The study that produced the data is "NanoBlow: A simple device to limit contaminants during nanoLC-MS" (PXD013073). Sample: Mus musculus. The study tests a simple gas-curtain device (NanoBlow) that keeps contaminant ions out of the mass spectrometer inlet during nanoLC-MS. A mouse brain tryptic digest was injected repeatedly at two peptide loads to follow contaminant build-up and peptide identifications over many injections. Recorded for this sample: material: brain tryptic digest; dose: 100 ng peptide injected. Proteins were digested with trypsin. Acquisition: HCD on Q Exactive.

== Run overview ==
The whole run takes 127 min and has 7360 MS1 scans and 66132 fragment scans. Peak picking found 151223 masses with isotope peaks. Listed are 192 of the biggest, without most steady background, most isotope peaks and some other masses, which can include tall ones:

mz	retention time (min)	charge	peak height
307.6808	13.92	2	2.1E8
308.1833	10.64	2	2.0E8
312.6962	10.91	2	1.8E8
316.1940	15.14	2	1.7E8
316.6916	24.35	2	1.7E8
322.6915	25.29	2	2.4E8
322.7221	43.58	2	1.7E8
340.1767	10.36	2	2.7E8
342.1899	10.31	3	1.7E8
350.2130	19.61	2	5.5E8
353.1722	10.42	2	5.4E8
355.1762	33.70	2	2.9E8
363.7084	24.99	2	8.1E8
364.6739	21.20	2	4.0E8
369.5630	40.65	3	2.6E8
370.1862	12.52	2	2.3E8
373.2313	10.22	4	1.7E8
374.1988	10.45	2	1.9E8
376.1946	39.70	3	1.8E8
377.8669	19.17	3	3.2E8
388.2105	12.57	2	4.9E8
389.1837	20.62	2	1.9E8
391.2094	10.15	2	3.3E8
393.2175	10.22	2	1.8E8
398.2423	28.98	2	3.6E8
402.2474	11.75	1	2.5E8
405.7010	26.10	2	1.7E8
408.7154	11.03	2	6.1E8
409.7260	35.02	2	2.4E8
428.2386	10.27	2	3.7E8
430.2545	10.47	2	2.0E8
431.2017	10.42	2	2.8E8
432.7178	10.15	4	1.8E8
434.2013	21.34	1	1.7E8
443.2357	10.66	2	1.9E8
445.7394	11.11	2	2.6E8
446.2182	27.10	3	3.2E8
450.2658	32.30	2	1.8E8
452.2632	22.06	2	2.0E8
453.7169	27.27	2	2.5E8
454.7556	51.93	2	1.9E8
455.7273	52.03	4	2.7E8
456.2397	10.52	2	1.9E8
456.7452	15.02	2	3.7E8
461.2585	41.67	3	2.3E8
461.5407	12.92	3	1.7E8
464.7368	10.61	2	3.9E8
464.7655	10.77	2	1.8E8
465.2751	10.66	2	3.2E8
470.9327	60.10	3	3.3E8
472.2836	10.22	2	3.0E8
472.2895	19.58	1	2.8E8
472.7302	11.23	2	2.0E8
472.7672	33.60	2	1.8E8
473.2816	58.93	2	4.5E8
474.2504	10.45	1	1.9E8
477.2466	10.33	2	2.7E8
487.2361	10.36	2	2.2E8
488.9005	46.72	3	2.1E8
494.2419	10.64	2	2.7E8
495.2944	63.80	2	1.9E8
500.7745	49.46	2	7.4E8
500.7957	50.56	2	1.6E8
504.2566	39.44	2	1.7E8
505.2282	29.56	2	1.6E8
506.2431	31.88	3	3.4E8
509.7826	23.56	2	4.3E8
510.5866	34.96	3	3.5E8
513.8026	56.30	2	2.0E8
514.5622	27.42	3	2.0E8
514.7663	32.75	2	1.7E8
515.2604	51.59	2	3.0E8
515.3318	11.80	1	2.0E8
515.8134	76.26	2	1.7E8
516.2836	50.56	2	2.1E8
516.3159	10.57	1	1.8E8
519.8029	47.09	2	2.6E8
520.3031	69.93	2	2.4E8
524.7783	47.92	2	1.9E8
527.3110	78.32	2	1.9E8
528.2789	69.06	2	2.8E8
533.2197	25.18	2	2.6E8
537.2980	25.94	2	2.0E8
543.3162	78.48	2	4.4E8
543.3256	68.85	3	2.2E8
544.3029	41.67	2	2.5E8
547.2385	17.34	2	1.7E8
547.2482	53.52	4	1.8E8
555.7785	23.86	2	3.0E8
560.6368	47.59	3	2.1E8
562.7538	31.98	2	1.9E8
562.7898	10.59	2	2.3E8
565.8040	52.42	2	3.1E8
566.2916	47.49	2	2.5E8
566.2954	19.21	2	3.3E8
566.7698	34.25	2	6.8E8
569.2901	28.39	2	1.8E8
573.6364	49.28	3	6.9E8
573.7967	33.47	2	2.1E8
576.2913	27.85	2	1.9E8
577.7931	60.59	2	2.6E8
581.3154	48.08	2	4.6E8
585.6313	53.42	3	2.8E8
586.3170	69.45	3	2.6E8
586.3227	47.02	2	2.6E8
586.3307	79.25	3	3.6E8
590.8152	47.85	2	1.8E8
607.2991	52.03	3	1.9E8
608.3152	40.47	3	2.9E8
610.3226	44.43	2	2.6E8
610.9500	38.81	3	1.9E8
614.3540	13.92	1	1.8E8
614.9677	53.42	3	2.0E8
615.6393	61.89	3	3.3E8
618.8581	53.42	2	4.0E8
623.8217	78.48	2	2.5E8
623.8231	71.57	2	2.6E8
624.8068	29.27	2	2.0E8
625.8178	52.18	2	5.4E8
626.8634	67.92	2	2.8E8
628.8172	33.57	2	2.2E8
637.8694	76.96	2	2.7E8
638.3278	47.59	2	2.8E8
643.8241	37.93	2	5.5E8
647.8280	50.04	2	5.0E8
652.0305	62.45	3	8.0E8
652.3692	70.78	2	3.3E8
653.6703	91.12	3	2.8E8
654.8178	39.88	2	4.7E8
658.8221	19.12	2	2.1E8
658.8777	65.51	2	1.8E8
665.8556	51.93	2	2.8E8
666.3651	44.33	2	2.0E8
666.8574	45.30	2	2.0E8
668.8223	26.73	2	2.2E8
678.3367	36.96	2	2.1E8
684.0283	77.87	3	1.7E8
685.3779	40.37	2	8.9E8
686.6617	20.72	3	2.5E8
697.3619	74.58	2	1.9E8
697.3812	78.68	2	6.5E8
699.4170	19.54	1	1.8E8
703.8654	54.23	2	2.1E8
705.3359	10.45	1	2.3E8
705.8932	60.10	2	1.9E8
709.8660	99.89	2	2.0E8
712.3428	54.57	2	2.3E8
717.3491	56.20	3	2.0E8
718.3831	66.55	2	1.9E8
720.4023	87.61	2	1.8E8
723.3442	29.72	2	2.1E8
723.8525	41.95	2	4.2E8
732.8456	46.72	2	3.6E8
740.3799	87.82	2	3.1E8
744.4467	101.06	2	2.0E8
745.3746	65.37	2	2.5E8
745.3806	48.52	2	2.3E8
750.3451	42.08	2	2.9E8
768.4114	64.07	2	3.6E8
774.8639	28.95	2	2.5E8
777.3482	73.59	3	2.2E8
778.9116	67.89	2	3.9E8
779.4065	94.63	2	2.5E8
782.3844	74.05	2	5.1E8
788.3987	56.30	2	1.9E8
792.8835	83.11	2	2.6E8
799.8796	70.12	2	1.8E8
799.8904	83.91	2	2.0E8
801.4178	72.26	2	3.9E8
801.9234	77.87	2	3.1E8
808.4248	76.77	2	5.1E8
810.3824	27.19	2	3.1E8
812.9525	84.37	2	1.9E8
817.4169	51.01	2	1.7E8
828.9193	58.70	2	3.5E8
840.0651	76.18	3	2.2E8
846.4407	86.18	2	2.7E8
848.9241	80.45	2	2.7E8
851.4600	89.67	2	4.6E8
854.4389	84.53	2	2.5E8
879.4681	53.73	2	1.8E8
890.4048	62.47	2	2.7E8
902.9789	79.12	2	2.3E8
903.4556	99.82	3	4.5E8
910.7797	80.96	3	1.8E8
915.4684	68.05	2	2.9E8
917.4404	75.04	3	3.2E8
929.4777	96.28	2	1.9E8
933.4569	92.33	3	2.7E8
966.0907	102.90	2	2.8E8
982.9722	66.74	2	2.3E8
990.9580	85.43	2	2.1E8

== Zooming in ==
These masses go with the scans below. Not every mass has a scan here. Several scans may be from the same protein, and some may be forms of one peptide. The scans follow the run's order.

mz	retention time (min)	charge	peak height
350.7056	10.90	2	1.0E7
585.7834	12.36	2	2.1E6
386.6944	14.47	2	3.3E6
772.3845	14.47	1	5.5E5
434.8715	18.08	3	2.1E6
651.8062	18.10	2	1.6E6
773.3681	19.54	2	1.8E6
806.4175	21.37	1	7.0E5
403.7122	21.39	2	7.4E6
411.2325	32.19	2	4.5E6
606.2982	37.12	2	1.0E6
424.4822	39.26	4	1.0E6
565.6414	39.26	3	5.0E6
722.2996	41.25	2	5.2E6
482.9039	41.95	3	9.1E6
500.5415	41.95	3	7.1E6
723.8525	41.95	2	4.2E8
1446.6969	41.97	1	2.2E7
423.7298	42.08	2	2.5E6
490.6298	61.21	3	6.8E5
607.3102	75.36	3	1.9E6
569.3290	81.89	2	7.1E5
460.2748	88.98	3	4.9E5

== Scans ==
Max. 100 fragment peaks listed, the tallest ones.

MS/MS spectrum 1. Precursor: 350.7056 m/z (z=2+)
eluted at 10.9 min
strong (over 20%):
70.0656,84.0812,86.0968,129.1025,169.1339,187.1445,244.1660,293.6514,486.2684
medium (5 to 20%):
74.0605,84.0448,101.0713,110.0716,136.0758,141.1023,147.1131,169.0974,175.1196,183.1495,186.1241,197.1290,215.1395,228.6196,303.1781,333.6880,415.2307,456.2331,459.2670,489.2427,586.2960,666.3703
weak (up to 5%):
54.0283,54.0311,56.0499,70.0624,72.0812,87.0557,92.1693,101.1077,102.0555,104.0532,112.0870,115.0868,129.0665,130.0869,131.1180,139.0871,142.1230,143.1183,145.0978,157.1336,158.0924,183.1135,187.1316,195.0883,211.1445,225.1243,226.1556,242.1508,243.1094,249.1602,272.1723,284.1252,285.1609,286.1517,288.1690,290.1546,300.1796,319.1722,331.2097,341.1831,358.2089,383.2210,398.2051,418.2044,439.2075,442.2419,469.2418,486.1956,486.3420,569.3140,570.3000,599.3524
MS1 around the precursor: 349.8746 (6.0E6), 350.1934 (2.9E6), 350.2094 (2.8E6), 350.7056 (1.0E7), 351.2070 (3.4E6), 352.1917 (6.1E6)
Peaks accounted for: 147.1131 y1+, 244.1660 y2+, 358.2089 y3+, 415.2307 y4+, 486.2684 y5+, 599.3524 y6+, 300.1796 y6++, 215.1395 b2+, 129.1025 y1-H2O+, 130.0869 y1-NH3+, 226.1556 y2-H2O+, 341.1831 y3-NH3+, 398.2051 y4-NH3+, 469.2418 y5-NH3+, 197.1290 b2-H2O+, 74.0605 a1+, 187.1445 a2+, 101.0713 AG-CO internal, 129.0665 AG internal, 242.1508 LAG internal, 243.1094 AGN internal, 70.0656 P immonium, 84.0812 K-NH3 immonium, 86.0968 L/I immonium, 87.0557 N immonium, 101.1077 K immonium
Likeliest peptide: TLAGNPK
Estimated confidence: 99%
Source protein: SH3 domain-binding glutamic acid-rich-like protein 3 (Sh3bgrl3, Q91VW3)
Probably co-isolated: GKPVPIHGSR, 3+, precursor 349.87. Ions: 175.1196 y1+, 186.1241 b2+, 319.1722 y3+, 456.2331 y4+, 569.3140 y5+, 666.3703 y6+

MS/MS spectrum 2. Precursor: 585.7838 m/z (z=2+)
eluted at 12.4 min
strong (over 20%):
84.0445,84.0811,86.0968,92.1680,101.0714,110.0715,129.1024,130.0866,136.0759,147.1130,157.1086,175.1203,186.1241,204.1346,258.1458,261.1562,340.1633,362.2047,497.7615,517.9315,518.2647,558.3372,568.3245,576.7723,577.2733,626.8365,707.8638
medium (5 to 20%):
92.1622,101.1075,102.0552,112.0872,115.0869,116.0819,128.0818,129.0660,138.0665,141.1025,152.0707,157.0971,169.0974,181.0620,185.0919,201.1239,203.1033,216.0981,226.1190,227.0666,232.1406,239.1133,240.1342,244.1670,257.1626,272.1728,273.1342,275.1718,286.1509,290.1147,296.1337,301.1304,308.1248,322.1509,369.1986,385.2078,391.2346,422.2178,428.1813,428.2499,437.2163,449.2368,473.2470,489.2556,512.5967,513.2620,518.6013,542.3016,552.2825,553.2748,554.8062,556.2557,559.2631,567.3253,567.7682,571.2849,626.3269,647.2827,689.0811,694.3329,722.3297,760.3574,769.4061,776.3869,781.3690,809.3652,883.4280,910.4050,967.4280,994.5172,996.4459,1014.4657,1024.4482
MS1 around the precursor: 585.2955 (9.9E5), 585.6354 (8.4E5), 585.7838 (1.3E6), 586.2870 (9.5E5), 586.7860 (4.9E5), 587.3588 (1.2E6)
Peaks accounted for: 147.1130 y1+, 204.1346 y2+, 261.1562 y3+, 362.2047 y4+, 449.2368 y5+, 1014.4657 y10+, 559.2631 b5+, 722.3297 b6+, 809.3652 b7+, 910.4050 b8+, 967.4280 b9+, 1024.4482 b10+, 129.1024 y1-H2O+, 130.0866 y1-NH3+, 186.1241 y2-H2O+, 996.4459 y10-H2O+, 694.3329 a6+, 781.3690 a7+, 576.7723 p-H2O++, 577.2733 p-NH3++, 216.0981 TGG internal, 84.0811 K-NH3 immonium, 101.1075 K immonium, 112.0872 R-NH3 immonium, 136.0759 Y immonium
Likeliest peptide: RPSSMYSTGGK
Estimated confidence: 99%
Source protein: Tripartite motif-containing protein 3 (Trim3, Q9R1R2)

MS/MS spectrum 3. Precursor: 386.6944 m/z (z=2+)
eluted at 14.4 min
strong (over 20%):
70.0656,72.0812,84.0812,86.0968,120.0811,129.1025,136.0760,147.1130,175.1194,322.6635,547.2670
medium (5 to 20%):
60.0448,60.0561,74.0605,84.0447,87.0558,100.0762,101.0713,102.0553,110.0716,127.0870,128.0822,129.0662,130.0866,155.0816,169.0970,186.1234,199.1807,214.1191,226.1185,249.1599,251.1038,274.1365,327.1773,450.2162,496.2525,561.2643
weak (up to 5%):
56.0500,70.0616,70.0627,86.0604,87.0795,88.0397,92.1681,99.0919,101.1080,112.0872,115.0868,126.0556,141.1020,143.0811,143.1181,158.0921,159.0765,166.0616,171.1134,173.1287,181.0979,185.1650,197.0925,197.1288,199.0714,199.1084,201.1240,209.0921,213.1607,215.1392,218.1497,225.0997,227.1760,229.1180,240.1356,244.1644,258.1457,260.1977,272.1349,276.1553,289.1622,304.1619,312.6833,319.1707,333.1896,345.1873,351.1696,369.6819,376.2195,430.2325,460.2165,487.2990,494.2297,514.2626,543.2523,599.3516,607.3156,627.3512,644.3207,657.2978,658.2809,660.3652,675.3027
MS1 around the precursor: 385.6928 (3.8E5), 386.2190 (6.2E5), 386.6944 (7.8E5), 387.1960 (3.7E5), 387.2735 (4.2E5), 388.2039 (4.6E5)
Peaks accounted for: 175.1194 y1+, 319.1707 y3+, 450.2162 y4+, 547.2670 y5+, 274.1365 y5++, 644.3207 y6+, 322.6635 y6++, 351.1696 y7++, 129.0662 b2+, 226.1185 b3+, 158.0921 y1-NH3+, 101.0713 a2+, 60.0448 S immonium, 70.0656 P immonium, 112.0872 R-NH3 immonium
Likeliest peptide: AGPPMGSR
Estimated confidence: 99%
Source protein: Eukaryotic translation initiation factor 4H (Eif4h, Q9WUK2)

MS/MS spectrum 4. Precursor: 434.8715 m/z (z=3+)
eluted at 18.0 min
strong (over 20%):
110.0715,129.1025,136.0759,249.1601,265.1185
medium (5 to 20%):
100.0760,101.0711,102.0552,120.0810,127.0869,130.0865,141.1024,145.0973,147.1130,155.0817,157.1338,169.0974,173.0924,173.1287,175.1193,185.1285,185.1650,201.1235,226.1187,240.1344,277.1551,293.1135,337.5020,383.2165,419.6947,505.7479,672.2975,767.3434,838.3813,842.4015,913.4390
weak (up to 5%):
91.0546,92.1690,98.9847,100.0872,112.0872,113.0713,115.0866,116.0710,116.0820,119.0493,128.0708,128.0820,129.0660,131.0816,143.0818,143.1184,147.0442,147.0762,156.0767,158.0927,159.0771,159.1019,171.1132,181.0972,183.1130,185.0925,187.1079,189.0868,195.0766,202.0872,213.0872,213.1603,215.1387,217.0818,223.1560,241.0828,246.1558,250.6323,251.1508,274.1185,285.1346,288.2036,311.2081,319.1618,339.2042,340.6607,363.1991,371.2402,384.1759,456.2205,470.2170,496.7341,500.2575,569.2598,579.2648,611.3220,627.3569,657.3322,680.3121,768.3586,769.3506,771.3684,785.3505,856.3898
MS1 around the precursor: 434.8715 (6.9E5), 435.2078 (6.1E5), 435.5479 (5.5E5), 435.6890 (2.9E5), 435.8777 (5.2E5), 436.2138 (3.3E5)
Peaks accounted for: 147.1130 y1+, 319.1618 y3+, 456.2205 y4+, 672.2975 y6+, 771.3684 y7+, 842.4015 y8+, 913.4390 y9+, 505.7479 y10++, 337.5020 y10+++, 293.1135 b2+, 129.1025 y1-H2O+, 130.0865 y1-NH3+, 265.1185 a2+, 240.1344 PAA internal, 339.2042 PAAV internal, 102.0552 E immonium, 110.0715 H immonium, 136.0759 Y immonium
Likeliest peptide: YEPAAVSEHGDK
Estimated confidence: 99%
Source protein: Sodium/potassium-transporting ATPase subunit alpha-1 (Atp1a1, Q8VDN2)

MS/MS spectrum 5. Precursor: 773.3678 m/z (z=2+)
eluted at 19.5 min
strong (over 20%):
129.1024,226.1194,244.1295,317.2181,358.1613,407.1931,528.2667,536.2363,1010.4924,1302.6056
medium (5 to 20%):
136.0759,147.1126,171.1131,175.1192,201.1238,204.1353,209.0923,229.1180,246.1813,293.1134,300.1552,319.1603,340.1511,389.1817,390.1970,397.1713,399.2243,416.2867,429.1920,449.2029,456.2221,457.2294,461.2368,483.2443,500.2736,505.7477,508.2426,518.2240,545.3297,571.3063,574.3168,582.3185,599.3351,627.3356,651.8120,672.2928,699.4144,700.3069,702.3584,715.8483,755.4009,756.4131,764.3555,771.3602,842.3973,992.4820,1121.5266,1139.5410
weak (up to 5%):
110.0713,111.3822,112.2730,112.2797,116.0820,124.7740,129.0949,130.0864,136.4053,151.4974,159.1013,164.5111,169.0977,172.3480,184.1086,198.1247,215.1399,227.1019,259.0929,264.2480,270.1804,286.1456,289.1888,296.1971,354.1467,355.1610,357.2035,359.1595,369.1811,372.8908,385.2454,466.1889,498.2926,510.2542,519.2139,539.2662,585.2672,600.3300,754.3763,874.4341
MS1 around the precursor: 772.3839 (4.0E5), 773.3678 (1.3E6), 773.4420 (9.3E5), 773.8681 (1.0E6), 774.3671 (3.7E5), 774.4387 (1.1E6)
Against scan 4, the neutral mass is about 243.13 Da heavier. The peaks in common include that scan's y1+, y3+, y4+, y6+, y7+, y8+ and y10++. Shifted by that mass: that scan's b2+ to 536.2363 (b4+ here).
Peaks accounted for: 147.1126 y1+, 319.1603 y3+, 456.2221 y4+, 585.2672 y5+, 672.2928 y6+, 771.3602 y7+, 842.3973 y8+, 457.2294 y9++, 1010.4924 y10+, 505.7477 y10++, 1139.5410 y11+, 1302.6056 y12+, 651.8120 y12++, 715.8483 y13++, 244.1295 b2+, 407.1931 b3+, 536.2363 b4+, 874.4341 b8+, 700.3069 b13++, 129.1024 y1-H2O+, 130.0864 y1-NH3+, 992.4820 y10-H2O+, 1121.5266 y11-H2O+, 226.1194 b2-H2O+, 227.1019 b2-NH3+, 389.1817 b3-H2O+, 518.2240 b4-H2O+, 519.2139 b4-NH3+, 508.2426 a4+, 764.3555 p-H2O++, 169.0977 PA internal, 171.1131 AV internal, 293.1134 YE internal, 110.0713 H immonium, 136.0759 Y immonium
Likeliest peptide: DKYEPAAVSEHGDK
Estimated confidence: 99%
Source protein: Sodium/potassium-transporting ATPase subunit alpha-1 (Atp1a1, Q8VDN2)

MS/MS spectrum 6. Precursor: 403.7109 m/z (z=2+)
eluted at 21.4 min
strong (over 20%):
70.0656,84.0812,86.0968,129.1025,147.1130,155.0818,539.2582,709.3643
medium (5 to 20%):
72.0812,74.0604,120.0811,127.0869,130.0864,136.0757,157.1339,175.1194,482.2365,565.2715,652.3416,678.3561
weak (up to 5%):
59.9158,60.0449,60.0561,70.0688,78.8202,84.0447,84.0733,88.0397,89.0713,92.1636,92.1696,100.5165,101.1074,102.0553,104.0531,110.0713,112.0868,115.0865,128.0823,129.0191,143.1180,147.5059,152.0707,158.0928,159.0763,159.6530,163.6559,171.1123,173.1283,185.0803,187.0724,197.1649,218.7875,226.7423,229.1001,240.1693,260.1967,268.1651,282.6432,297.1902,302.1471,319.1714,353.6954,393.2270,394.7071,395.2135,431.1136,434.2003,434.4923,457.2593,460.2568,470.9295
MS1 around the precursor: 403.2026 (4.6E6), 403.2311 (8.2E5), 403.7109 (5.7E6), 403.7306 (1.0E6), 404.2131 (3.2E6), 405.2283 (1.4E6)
Peaks accounted for: 175.1194 y1+, 319.1714 y3+, 482.2365 y4+, 539.2582 y5+, 652.3416 y6+, 709.3643 y7+, 155.0818 b2+, 268.1651 b3+, 158.0928 y1-NH3+, 302.1471 y3-NH3+, 127.0869 a2+, 240.1693 a3+, 394.7071 p-H2O++, 143.1180 GL-CO internal, 171.1123 GL internal, 60.0449 S immonium, 70.0656 P immonium, 86.0968 L/I immonium, 112.0868 R-NH3 immonium, 136.0757 Y immonium
Likeliest peptide: PGLGYGSR
Estimated confidence: 99%
Source protein: Glutathione S-transferase 3, mitochondrial (Mgst3, Q9CPU4)

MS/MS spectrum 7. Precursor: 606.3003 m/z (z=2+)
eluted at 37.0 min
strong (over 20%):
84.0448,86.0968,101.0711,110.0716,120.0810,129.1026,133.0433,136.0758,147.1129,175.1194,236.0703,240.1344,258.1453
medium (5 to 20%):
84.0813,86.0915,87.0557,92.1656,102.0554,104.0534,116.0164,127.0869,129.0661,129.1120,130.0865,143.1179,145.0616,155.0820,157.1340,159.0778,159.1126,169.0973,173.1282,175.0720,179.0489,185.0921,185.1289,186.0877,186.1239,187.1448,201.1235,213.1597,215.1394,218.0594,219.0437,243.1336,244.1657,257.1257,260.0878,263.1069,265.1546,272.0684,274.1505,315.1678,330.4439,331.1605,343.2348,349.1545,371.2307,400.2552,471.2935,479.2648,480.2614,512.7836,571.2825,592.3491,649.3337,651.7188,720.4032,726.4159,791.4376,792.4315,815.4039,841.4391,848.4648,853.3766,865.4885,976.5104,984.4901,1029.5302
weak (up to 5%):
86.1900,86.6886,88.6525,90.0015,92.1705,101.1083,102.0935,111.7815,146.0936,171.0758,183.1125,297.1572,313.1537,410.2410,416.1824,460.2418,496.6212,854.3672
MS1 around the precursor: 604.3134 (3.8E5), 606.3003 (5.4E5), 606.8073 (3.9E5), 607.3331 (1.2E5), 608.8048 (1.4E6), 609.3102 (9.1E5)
Peaks accounted for: 236.0703 y2+, 243.1336 b2+, 479.2648 b4+, 592.3491 b5+, 720.4032 b6+, 791.4376 b7+, 848.4648 b8+, 976.5104 b9+, 218.0594 y2-H2O+, 853.3766 y8-NH3+, 102.0554 a1+, 215.1394 a2+, 257.1257 QAG internal, 84.0448 E-H2O immonium, 86.0968 L/I immonium, 101.0711 Q immonium, 110.0716 H immonium, 133.0433 C(cam) immonium
Likeliest peptide: EIVHIQAGQC[Carbamidomethyl]G
Estimated confidence: 35%
Other possibilities: EIVHLQAGQC[Carbamidomethyl]G, 35%; something else, 30%
The I/L forms fit the peaks equally well.
Source protein: Tubulin beta-4B chain (Tubb4b, P68372) (or a close relative), if the peptide is right

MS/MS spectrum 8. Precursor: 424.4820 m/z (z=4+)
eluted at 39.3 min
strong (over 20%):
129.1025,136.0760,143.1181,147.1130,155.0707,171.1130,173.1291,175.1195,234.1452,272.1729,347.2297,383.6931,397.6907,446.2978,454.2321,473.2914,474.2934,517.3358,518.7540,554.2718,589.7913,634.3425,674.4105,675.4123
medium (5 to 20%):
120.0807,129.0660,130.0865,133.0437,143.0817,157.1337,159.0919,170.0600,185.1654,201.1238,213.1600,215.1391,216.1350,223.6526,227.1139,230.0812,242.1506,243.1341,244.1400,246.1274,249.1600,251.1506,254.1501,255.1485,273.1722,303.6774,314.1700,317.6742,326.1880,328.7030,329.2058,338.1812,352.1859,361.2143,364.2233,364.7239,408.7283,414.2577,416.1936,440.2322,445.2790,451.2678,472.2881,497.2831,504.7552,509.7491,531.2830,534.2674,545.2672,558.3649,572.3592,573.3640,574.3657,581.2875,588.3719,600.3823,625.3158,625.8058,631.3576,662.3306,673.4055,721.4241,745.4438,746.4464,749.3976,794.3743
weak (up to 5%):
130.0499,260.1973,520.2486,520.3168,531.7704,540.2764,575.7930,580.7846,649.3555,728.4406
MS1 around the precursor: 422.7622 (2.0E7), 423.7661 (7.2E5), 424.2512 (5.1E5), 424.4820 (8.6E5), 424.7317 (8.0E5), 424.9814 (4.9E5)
Peaks accounted for: 147.1130 y1+, 234.1452 y2+, 347.2297 y3+, 446.2978 y4+, 223.6526 y4++, 517.3358 y5+, 588.3719 y6+, 451.2678 y9++, 531.2830 y10++, 244.1400 b2+, 497.2831 b5+, 634.3425 b6+, 317.6742 b6++, 794.3743 b7+, 397.6907 b7++, 454.2321 b8++, 518.7540 b9++, 554.2718 b10++, 589.7913 b11++, 625.3158 b12++, 129.1025 y1-H2O+, 130.0865 y1-NH3+, 216.1350 y2-H2O+, 215.1391 y4-NH3++, 227.1139 b2-NH3+, 509.7491 b9-H2O++, 545.2672 b10-H2O++, 580.7846 b11-H2O++, 143.0817 AA internal, 143.1181 AV-CO internal, 171.1130 AV internal, 173.1291 LS-CO internal, 185.1654 VL-CO internal, 201.1238 LS internal, 213.1600 VL internal, 242.1506 AAV internal, 243.1341 LE internal, 254.1501 PVG internal, 314.1700 LEA internal, 133.0437 C(cam) immonium, 581.2875 b11-H2O++ M+1
Likeliest peptide: SRPVGHC[Carbamidomethyl]LEAAAVLSK
Estimated confidence: 99%
Source protein: Pyruvate dehydrogenase E1 component subunit beta, mitochondrial (Pdhb, Q9D051)

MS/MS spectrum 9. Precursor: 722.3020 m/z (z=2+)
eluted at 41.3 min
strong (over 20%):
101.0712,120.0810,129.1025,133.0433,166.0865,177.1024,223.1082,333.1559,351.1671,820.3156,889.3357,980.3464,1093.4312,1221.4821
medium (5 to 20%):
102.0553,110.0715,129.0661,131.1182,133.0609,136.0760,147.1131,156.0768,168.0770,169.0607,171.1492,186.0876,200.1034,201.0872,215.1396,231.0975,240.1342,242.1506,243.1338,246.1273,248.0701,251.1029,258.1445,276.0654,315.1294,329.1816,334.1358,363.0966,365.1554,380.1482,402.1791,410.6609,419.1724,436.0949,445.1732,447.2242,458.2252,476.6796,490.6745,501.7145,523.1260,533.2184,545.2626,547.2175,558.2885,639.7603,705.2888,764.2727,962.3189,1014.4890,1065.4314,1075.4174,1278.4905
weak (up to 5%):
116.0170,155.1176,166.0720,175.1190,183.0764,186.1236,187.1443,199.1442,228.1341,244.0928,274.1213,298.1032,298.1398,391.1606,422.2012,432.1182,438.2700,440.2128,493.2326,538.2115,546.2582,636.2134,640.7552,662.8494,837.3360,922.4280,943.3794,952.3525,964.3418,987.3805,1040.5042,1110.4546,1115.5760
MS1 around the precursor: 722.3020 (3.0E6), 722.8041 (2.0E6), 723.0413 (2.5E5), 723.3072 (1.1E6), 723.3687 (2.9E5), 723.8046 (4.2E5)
Peaks accounted for: 166.0865 y1+, 223.1082 y2+, 351.1671 y3+, 258.1445 b2+, 329.1816 b3+, 458.2252 b4+, 545.2626 b5+, 705.2888 b6+, 820.3156 b7+, 410.6609 b7++, 980.3464 b8+, 490.6745 b8++, 1093.4312 b9+, 547.2175 b9++, 1221.4821 b10+, 639.7603 b11++, 333.1559 y3-H2O+, 447.2242 y4-NH3+, 240.1342 b2-H2O+, 440.2128 b4-H2O+, 1075.4174 b9-H2O+, 538.2115 b9-H2O++, 952.3525 a8+, 1065.4314 a9+, 183.0764 EA-H2O internal, 186.0876 QG internal, 201.0872 EA internal, 242.1506 LQ internal, 246.1273 C[Carbamidomethyl]L-CO internal, 248.0701 SC[Carbamidomethyl] internal, 274.1213 C[Carbamidomethyl]L internal, 276.0654 C[Carbamidomethyl]D internal, 363.0966 SC[Carbamidomethyl]D internal, 402.1791 C[Carbamidomethyl]LQ internal, 436.0949 C[Carbamidomethyl]DC[Carbamidomethyl] internal, 523.1260 SC[Carbamidomethyl]DC[Carbamidomethyl] internal, 101.0712 Q immonium, 102.0553 E immonium, 120.0810 F immonium, 133.0433 C(cam) immonium
Likeliest peptide: KEAESC[Carbamidomethyl]DC[Carbamidomethyl]LQGF
Estimated confidence: 99%
Source protein: Tubulin beta-4B chain (Tubb4b, P68372) (or a close relative)

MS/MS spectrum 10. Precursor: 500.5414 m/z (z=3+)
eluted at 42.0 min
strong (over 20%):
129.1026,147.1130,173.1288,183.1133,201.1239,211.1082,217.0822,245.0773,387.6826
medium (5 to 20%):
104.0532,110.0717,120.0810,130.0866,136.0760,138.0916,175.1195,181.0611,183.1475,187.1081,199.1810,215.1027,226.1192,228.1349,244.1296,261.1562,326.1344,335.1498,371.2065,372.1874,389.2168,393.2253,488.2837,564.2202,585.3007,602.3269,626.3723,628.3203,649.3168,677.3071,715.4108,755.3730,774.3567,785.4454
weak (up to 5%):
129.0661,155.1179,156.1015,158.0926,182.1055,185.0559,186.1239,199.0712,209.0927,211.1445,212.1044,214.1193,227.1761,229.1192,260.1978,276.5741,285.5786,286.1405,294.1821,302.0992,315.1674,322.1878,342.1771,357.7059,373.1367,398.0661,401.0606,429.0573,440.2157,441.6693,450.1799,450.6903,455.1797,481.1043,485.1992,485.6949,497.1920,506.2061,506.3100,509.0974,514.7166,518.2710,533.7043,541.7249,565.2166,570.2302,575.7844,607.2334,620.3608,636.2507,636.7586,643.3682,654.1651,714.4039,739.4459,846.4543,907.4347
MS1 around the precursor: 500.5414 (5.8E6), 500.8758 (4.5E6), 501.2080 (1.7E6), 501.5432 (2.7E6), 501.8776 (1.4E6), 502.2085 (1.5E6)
Peaks accounted for: 147.1130 y1+, 261.1562 y2+, 389.2168 y3+, 488.2837 y4+, 602.3269 y5+, 715.4108 y6+, 846.4543 y7+, 636.2507 y10++, 229.1192 b2+, 654.1651 b5+, 129.1026 y1-H2O+, 130.0866 y1-NH3+, 244.1296 y2-NH3+, 371.2065 y3-H2O+, 372.1874 y3-NH3+, 585.3007 y5-NH3+, 211.1082 b2-H2O+, 326.1344 b3-H2O+, 201.1239 a2+, 342.1771 NVQ internal, 104.0532 M immonium
Likeliest peptide: EVDEQMLNVQNK with an iron(III) ion in place of three protons (+52.911 Da); the site is not settled
Estimated confidence: 90%
Source protein: Tubulin beta-4B chain (Tubb4b, P68372) (or a close relative)

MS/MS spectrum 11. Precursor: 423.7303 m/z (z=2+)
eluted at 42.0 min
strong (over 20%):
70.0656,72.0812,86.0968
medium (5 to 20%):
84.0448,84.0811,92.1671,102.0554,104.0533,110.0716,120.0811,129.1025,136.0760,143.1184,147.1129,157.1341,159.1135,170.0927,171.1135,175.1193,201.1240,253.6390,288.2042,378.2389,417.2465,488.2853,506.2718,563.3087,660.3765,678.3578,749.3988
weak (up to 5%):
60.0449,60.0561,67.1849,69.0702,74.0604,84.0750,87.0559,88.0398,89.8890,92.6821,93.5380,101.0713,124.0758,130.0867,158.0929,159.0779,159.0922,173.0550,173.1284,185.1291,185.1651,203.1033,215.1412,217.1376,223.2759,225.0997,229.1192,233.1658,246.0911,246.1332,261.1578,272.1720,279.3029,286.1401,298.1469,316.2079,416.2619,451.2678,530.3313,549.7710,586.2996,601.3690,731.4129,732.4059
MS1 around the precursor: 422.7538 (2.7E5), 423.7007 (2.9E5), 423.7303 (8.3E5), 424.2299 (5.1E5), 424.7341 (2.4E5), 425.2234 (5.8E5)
Peaks accounted for: 175.1193 y1+, 288.2042 y2+, 417.2465 y3+, 488.2853 y4+, 601.3690 y5+, 732.4059 y6+, 246.0911 b2+, 158.0929 y1-NH3+, 87.0559 a1+, 84.0448 E-H2O immonium, 86.0968 L/I immonium, 102.0554 E immonium, 104.0533 M immonium
Likeliest peptide: NMIAELR
Estimated confidence: 99%
Source protein: Hamartin (Tsc1, Q9EP53)

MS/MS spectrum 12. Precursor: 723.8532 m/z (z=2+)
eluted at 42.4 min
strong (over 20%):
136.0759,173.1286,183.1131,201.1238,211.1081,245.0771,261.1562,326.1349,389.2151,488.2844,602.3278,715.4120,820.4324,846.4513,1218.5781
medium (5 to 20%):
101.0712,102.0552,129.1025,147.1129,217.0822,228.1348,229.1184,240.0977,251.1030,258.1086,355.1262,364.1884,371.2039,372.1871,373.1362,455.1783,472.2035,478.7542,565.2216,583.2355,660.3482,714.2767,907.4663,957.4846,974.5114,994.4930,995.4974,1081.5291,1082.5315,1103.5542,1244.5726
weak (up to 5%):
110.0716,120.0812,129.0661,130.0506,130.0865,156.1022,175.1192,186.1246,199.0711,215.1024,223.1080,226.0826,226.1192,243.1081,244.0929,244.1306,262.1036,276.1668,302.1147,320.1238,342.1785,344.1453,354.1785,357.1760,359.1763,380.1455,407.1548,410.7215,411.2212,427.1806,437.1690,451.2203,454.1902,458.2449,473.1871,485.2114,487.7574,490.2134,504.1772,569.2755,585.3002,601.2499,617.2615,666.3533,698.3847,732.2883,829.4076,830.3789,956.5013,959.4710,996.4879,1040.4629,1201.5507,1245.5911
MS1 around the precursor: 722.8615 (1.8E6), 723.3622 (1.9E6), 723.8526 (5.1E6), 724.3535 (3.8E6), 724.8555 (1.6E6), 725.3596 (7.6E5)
Against scan 10, this peptide measures about 52.91 Da lighter. The peaks in common include that scan's b2+, y1+, y2+, y3+, y4+, y5+, y6+ and y7+. Moved by the same mass: scan 10's b5+ to 601.2499.
Peaks accounted for: 147.1129 y1+, 261.1562 y2+, 389.2151 y3+, 488.2844 y4+, 602.3278 y5+, 715.4120 y6+, 846.4513 y7+, 974.5114 y8+, 487.7574 y8++, 1103.5542 y9+, 1218.5781 y10+, 229.1184 b2+, 344.1453 b3+, 473.1871 b4+, 601.2499 b5+, 732.2883 b6+, 129.1025 y1-H2O+, 130.0865 y1-NH3+, 244.1306 y2-NH3+, 371.2039 y3-H2O+, 372.1871 y3-NH3+, 585.3002 y5-NH3+, 698.3847 y6-NH3+, 957.4846 y8-NH3+, 1201.5507 y10-NH3+, 211.1081 b2-H2O+, 326.1349 b3-H2O+, 455.1783 b4-H2O+, 583.2355 b5-H2O+, 714.2767 b6-H2O+, 102.0552 a1+, 201.1238 a2+, 215.1024 VD internal, 217.0822 DE-CO internal, 228.1348 LN internal, 240.0977 EQ-H2O internal, 243.1081 QN internal, 245.0771 DE internal, 258.1086 EQ internal, 342.1785 NVQ internal, 355.1262 DEQ-H2O internal, 359.1763 MLN internal, 373.1362 DEQ internal, 458.2449 MLNV internal, 472.2035 VDEQ internal, 504.1772 DEQM internal, 101.0712 Q immonium
Likeliest peptide: EVDEQMLNVQNK
Estimated confidence: 99%
Source protein: Tubulin beta-4B chain (Tubb4b, P68372) (or a close relative)

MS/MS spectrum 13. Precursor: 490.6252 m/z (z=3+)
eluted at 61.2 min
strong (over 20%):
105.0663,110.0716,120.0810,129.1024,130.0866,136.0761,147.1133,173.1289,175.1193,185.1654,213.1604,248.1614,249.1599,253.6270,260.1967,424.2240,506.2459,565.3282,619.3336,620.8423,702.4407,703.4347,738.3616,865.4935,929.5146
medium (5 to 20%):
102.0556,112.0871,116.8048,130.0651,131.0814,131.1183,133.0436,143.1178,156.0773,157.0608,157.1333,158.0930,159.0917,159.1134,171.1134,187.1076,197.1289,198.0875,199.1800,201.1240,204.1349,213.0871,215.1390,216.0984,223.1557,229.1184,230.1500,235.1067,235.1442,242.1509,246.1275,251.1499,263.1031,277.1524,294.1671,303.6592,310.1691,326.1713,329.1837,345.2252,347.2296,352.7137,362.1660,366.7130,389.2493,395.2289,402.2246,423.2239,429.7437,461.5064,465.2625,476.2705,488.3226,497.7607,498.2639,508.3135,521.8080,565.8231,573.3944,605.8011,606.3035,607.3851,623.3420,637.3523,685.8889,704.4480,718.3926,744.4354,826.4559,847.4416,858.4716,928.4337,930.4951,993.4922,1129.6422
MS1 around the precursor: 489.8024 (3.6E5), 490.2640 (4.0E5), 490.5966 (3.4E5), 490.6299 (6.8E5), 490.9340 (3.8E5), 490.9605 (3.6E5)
Peaks accounted for: 147.1133 y1+, 248.1614 y2+, 395.2289 y3+, 508.3135 y4+, 607.3851 y5+, 744.4354 y6+, 858.4716 y7+, 429.7437 y7++, 929.5146 y8+, 465.2625 y8++, 521.8080 y9++, 1129.6422 y10+, 565.3282 y10++, 685.8889 y12++, 213.1604 b2+, 129.1024 y1-H2O+, 130.0866 y1-NH3+, 230.1500 y2-H2O+, 620.8423 y11-NH3++, 185.1654 a2+, 329.1837 LQS internal, 110.0716 H immonium, 120.0810 F immonium
Likeliest peptide: VLQSIANHVLFTK
Estimated confidence: 99%
Source protein: Neurofibromin (Nf1, Q04690)
Probably co-isolated: HRPDLLDFESLK, 3+, precursor 490.59. Ions: 260.1967 y2+, 294.1671 b2+, 347.2296 y3+, 476.2705 y4+, 506.2459 b4+, 619.3336 b5+, 623.3420 y5+, 847.4416 b7+

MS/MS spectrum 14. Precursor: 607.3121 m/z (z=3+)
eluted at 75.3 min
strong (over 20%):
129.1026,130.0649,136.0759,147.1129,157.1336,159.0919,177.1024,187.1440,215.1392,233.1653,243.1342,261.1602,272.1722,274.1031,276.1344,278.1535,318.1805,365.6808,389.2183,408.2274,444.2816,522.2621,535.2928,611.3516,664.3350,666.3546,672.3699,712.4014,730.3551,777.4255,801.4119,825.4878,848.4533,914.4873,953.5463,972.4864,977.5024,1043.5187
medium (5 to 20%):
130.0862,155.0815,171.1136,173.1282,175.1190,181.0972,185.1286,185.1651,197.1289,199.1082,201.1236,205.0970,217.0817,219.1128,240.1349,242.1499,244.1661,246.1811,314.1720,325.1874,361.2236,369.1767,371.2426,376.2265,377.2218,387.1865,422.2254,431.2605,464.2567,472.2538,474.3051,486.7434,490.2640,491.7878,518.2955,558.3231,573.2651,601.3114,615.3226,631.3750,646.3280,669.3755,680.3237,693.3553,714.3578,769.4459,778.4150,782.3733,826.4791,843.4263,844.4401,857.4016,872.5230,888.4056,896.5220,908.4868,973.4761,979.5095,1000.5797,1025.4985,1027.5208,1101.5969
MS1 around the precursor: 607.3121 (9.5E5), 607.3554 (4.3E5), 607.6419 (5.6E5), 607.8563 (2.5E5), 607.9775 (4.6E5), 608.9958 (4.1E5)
Peaks accounted for: 147.1129 y1+, 278.1535 y2+, 377.2218 y3+, 464.2567 y4+, 535.2928 y5+, 664.3350 y6+, 777.4255 y7+, 389.2183 y7++, 848.4533 y8+, 977.5024 y9+, 215.1392 b2+, 371.2426 b3+, 615.3226 b5+, 730.3551 b6+, 365.6808 b6++, 843.4263 b7+, 422.2254 b7++, 972.4864 b8+, 486.7434 b8++, 1043.5187 b9+, 522.2621 b9++, 129.1026 y1-H2O+, 130.0862 y1-NH3+, 646.3280 y6-H2O+, 197.1289 b2-H2O+, 666.3546 b6-CH4SO+, 908.4868 b8-CH4SO+, 1025.4985 b9-H2O+, 187.1440 a2+, 601.3114 p-H2O+++, 314.1720 IEA internal, 387.1865 EASV internal
Likeliest peptide: TIRPM[Oxidation]DIEAIEASVMK
Estimated confidence: 90%
Source protein: Pyruvate dehydrogenase E1 component subunit beta, mitochondrial (Pdhb, Q9D051)

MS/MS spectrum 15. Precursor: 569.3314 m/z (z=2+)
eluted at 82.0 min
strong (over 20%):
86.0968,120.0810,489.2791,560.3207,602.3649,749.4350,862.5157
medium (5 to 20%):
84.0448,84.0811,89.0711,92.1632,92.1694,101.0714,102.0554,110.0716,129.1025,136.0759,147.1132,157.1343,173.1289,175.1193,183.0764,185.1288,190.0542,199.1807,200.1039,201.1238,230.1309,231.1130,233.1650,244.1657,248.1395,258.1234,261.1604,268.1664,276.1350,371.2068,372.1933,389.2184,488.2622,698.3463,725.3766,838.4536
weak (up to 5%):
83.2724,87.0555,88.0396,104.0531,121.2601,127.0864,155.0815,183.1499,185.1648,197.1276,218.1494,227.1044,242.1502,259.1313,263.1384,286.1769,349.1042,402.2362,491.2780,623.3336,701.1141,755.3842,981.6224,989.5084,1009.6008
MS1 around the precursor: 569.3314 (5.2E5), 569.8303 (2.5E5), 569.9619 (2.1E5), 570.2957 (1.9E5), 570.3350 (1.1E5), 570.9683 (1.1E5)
Peaks accounted for: 175.1193 y1+, 489.2791 y4+, 602.3649 y5+, 749.4350 y6+, 862.5157 y7+, 276.1350 b2+, 389.2184 b3+, 258.1234 b2-H2O+, 371.2068 b3-H2O+, 372.1933 b3-NH3+, 101.0714 a1+, 248.1395 a2+, 560.3207 p-H2O++, 173.1289 LS-CO internal, 201.1238 LS internal, 233.1650 FL-CO internal, 261.1604 FL internal, 84.0448 Q-NH3 immonium, 86.0968 L/I immonium, 87.0555 N immonium, 120.0810 F immonium
Likeliest peptide: QFLFLSINR
Estimated confidence: 99%
Source protein: Alpha-1,3/1,6-mannosyltransferase ALG2 (Alg2, Q9DBE8)

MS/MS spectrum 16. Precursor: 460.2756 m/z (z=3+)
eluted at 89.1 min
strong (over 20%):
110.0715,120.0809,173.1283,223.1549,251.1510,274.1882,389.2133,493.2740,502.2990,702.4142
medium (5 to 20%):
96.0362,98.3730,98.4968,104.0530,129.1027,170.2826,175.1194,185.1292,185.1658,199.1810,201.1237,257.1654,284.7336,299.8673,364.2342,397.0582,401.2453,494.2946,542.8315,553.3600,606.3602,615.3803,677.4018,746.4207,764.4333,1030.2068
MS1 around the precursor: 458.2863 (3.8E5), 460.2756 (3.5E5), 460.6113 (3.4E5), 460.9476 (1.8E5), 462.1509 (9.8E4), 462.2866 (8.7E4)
Peaks accounted for: 175.1194 y1+, 274.1882 y2+, 389.2133 y3+, 502.2990 y4+, 615.3803 y5+, 702.4142 y6+, 251.1510 b2+, 364.2342 b3+, 493.2740 b4+, 606.3602 b5+, 677.4018 b6+, 764.4333 b7+, 257.1654 y2-NH3+, 746.4207 b7-H2O+, 223.1549 a2+, 173.1283 SI-CO internal, 185.1292 LA internal, 201.1237 SI internal, 110.0715 H immonium
Likeliest peptide: HILELASILDVR
Estimated confidence: 99%
Source protein: Protein SCAI (Scai, Q8C8N2)

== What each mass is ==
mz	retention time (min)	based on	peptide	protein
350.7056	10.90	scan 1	TLAGNPK	Sh3bgrl3
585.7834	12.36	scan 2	RPSSMYSTGGK	Trim3
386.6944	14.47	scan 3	AGPPMGSR	Eif4h
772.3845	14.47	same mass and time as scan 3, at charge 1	AGPPMGSR	Eif4h
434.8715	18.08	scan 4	YEPAAVSEHGDK	Atp1a1
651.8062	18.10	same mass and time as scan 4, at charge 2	YEPAAVSEHGDK	Atp1a1
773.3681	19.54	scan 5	DKYEPAAVSEHGDK	Atp1a1
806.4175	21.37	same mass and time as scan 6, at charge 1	PGLGYGSR	Mgst3
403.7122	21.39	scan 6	PGLGYGSR	Mgst3
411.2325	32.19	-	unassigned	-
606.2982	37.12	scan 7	EIVHIQAGQC[Carbamidomethyl]G (only a guess)	Tubb4b (or a close relative), if the peptide is right
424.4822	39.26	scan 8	SRPVGHC[Carbamidomethyl]LEAAAVLSK	Pdhb
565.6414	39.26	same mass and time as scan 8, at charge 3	SRPVGHC[Carbamidomethyl]LEAAAVLSK	Pdhb
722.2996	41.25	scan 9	KEAESC[Carbamidomethyl]DC[Carbamidomethyl]LQGF	Tubb4b (or a close relative)
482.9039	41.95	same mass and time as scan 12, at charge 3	EVDEQMLNVQNK	Tubb4b (or a close relative)
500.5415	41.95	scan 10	EVDEQMLNVQNK with an iron(III) ion in place of three protons (+52.911 Da) (unlocalised)	Tubb4b (or a close relative)
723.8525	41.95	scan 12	EVDEQMLNVQNK	Tubb4b (or a close relative)
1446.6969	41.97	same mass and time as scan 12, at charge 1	EVDEQMLNVQNK	Tubb4b (or a close relative)
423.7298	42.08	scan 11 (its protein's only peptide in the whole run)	NMIAELR	Tsc1 (rests on one peptide)
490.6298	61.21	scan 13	VLQSIANHVLFTK	Nf1
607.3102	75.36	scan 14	TIRPM[Oxidation]DIEAIEASVMK	Pdhb
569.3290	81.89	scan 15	QFLFLSINR	Alg2
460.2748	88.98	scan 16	HILELASILDVR	Scai

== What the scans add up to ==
- Scans 4 and 5: 2 peptides of Sodium/potassium-transporting ATPase subunit alpha-1 (Atp1a1, Q8VDN2). These scans cover residues 8-21 of its 1023 residues.
- Scans 8 and 14: 2 peptides of Pyruvate dehydrogenase E1 component subunit beta, mitochondrial (Pdhb, Q9D051). These scans cover residues 243-258 and 270-285 of its 359 residues.
- Scans 9, 10 and 12: 2 peptides of Tubulin beta-4B chain (Tubb4b, P68372). These scans cover residues 122-133 and 325-336 of its 445 residues. Each could also come from a close relative. Scan 7 may belong here too.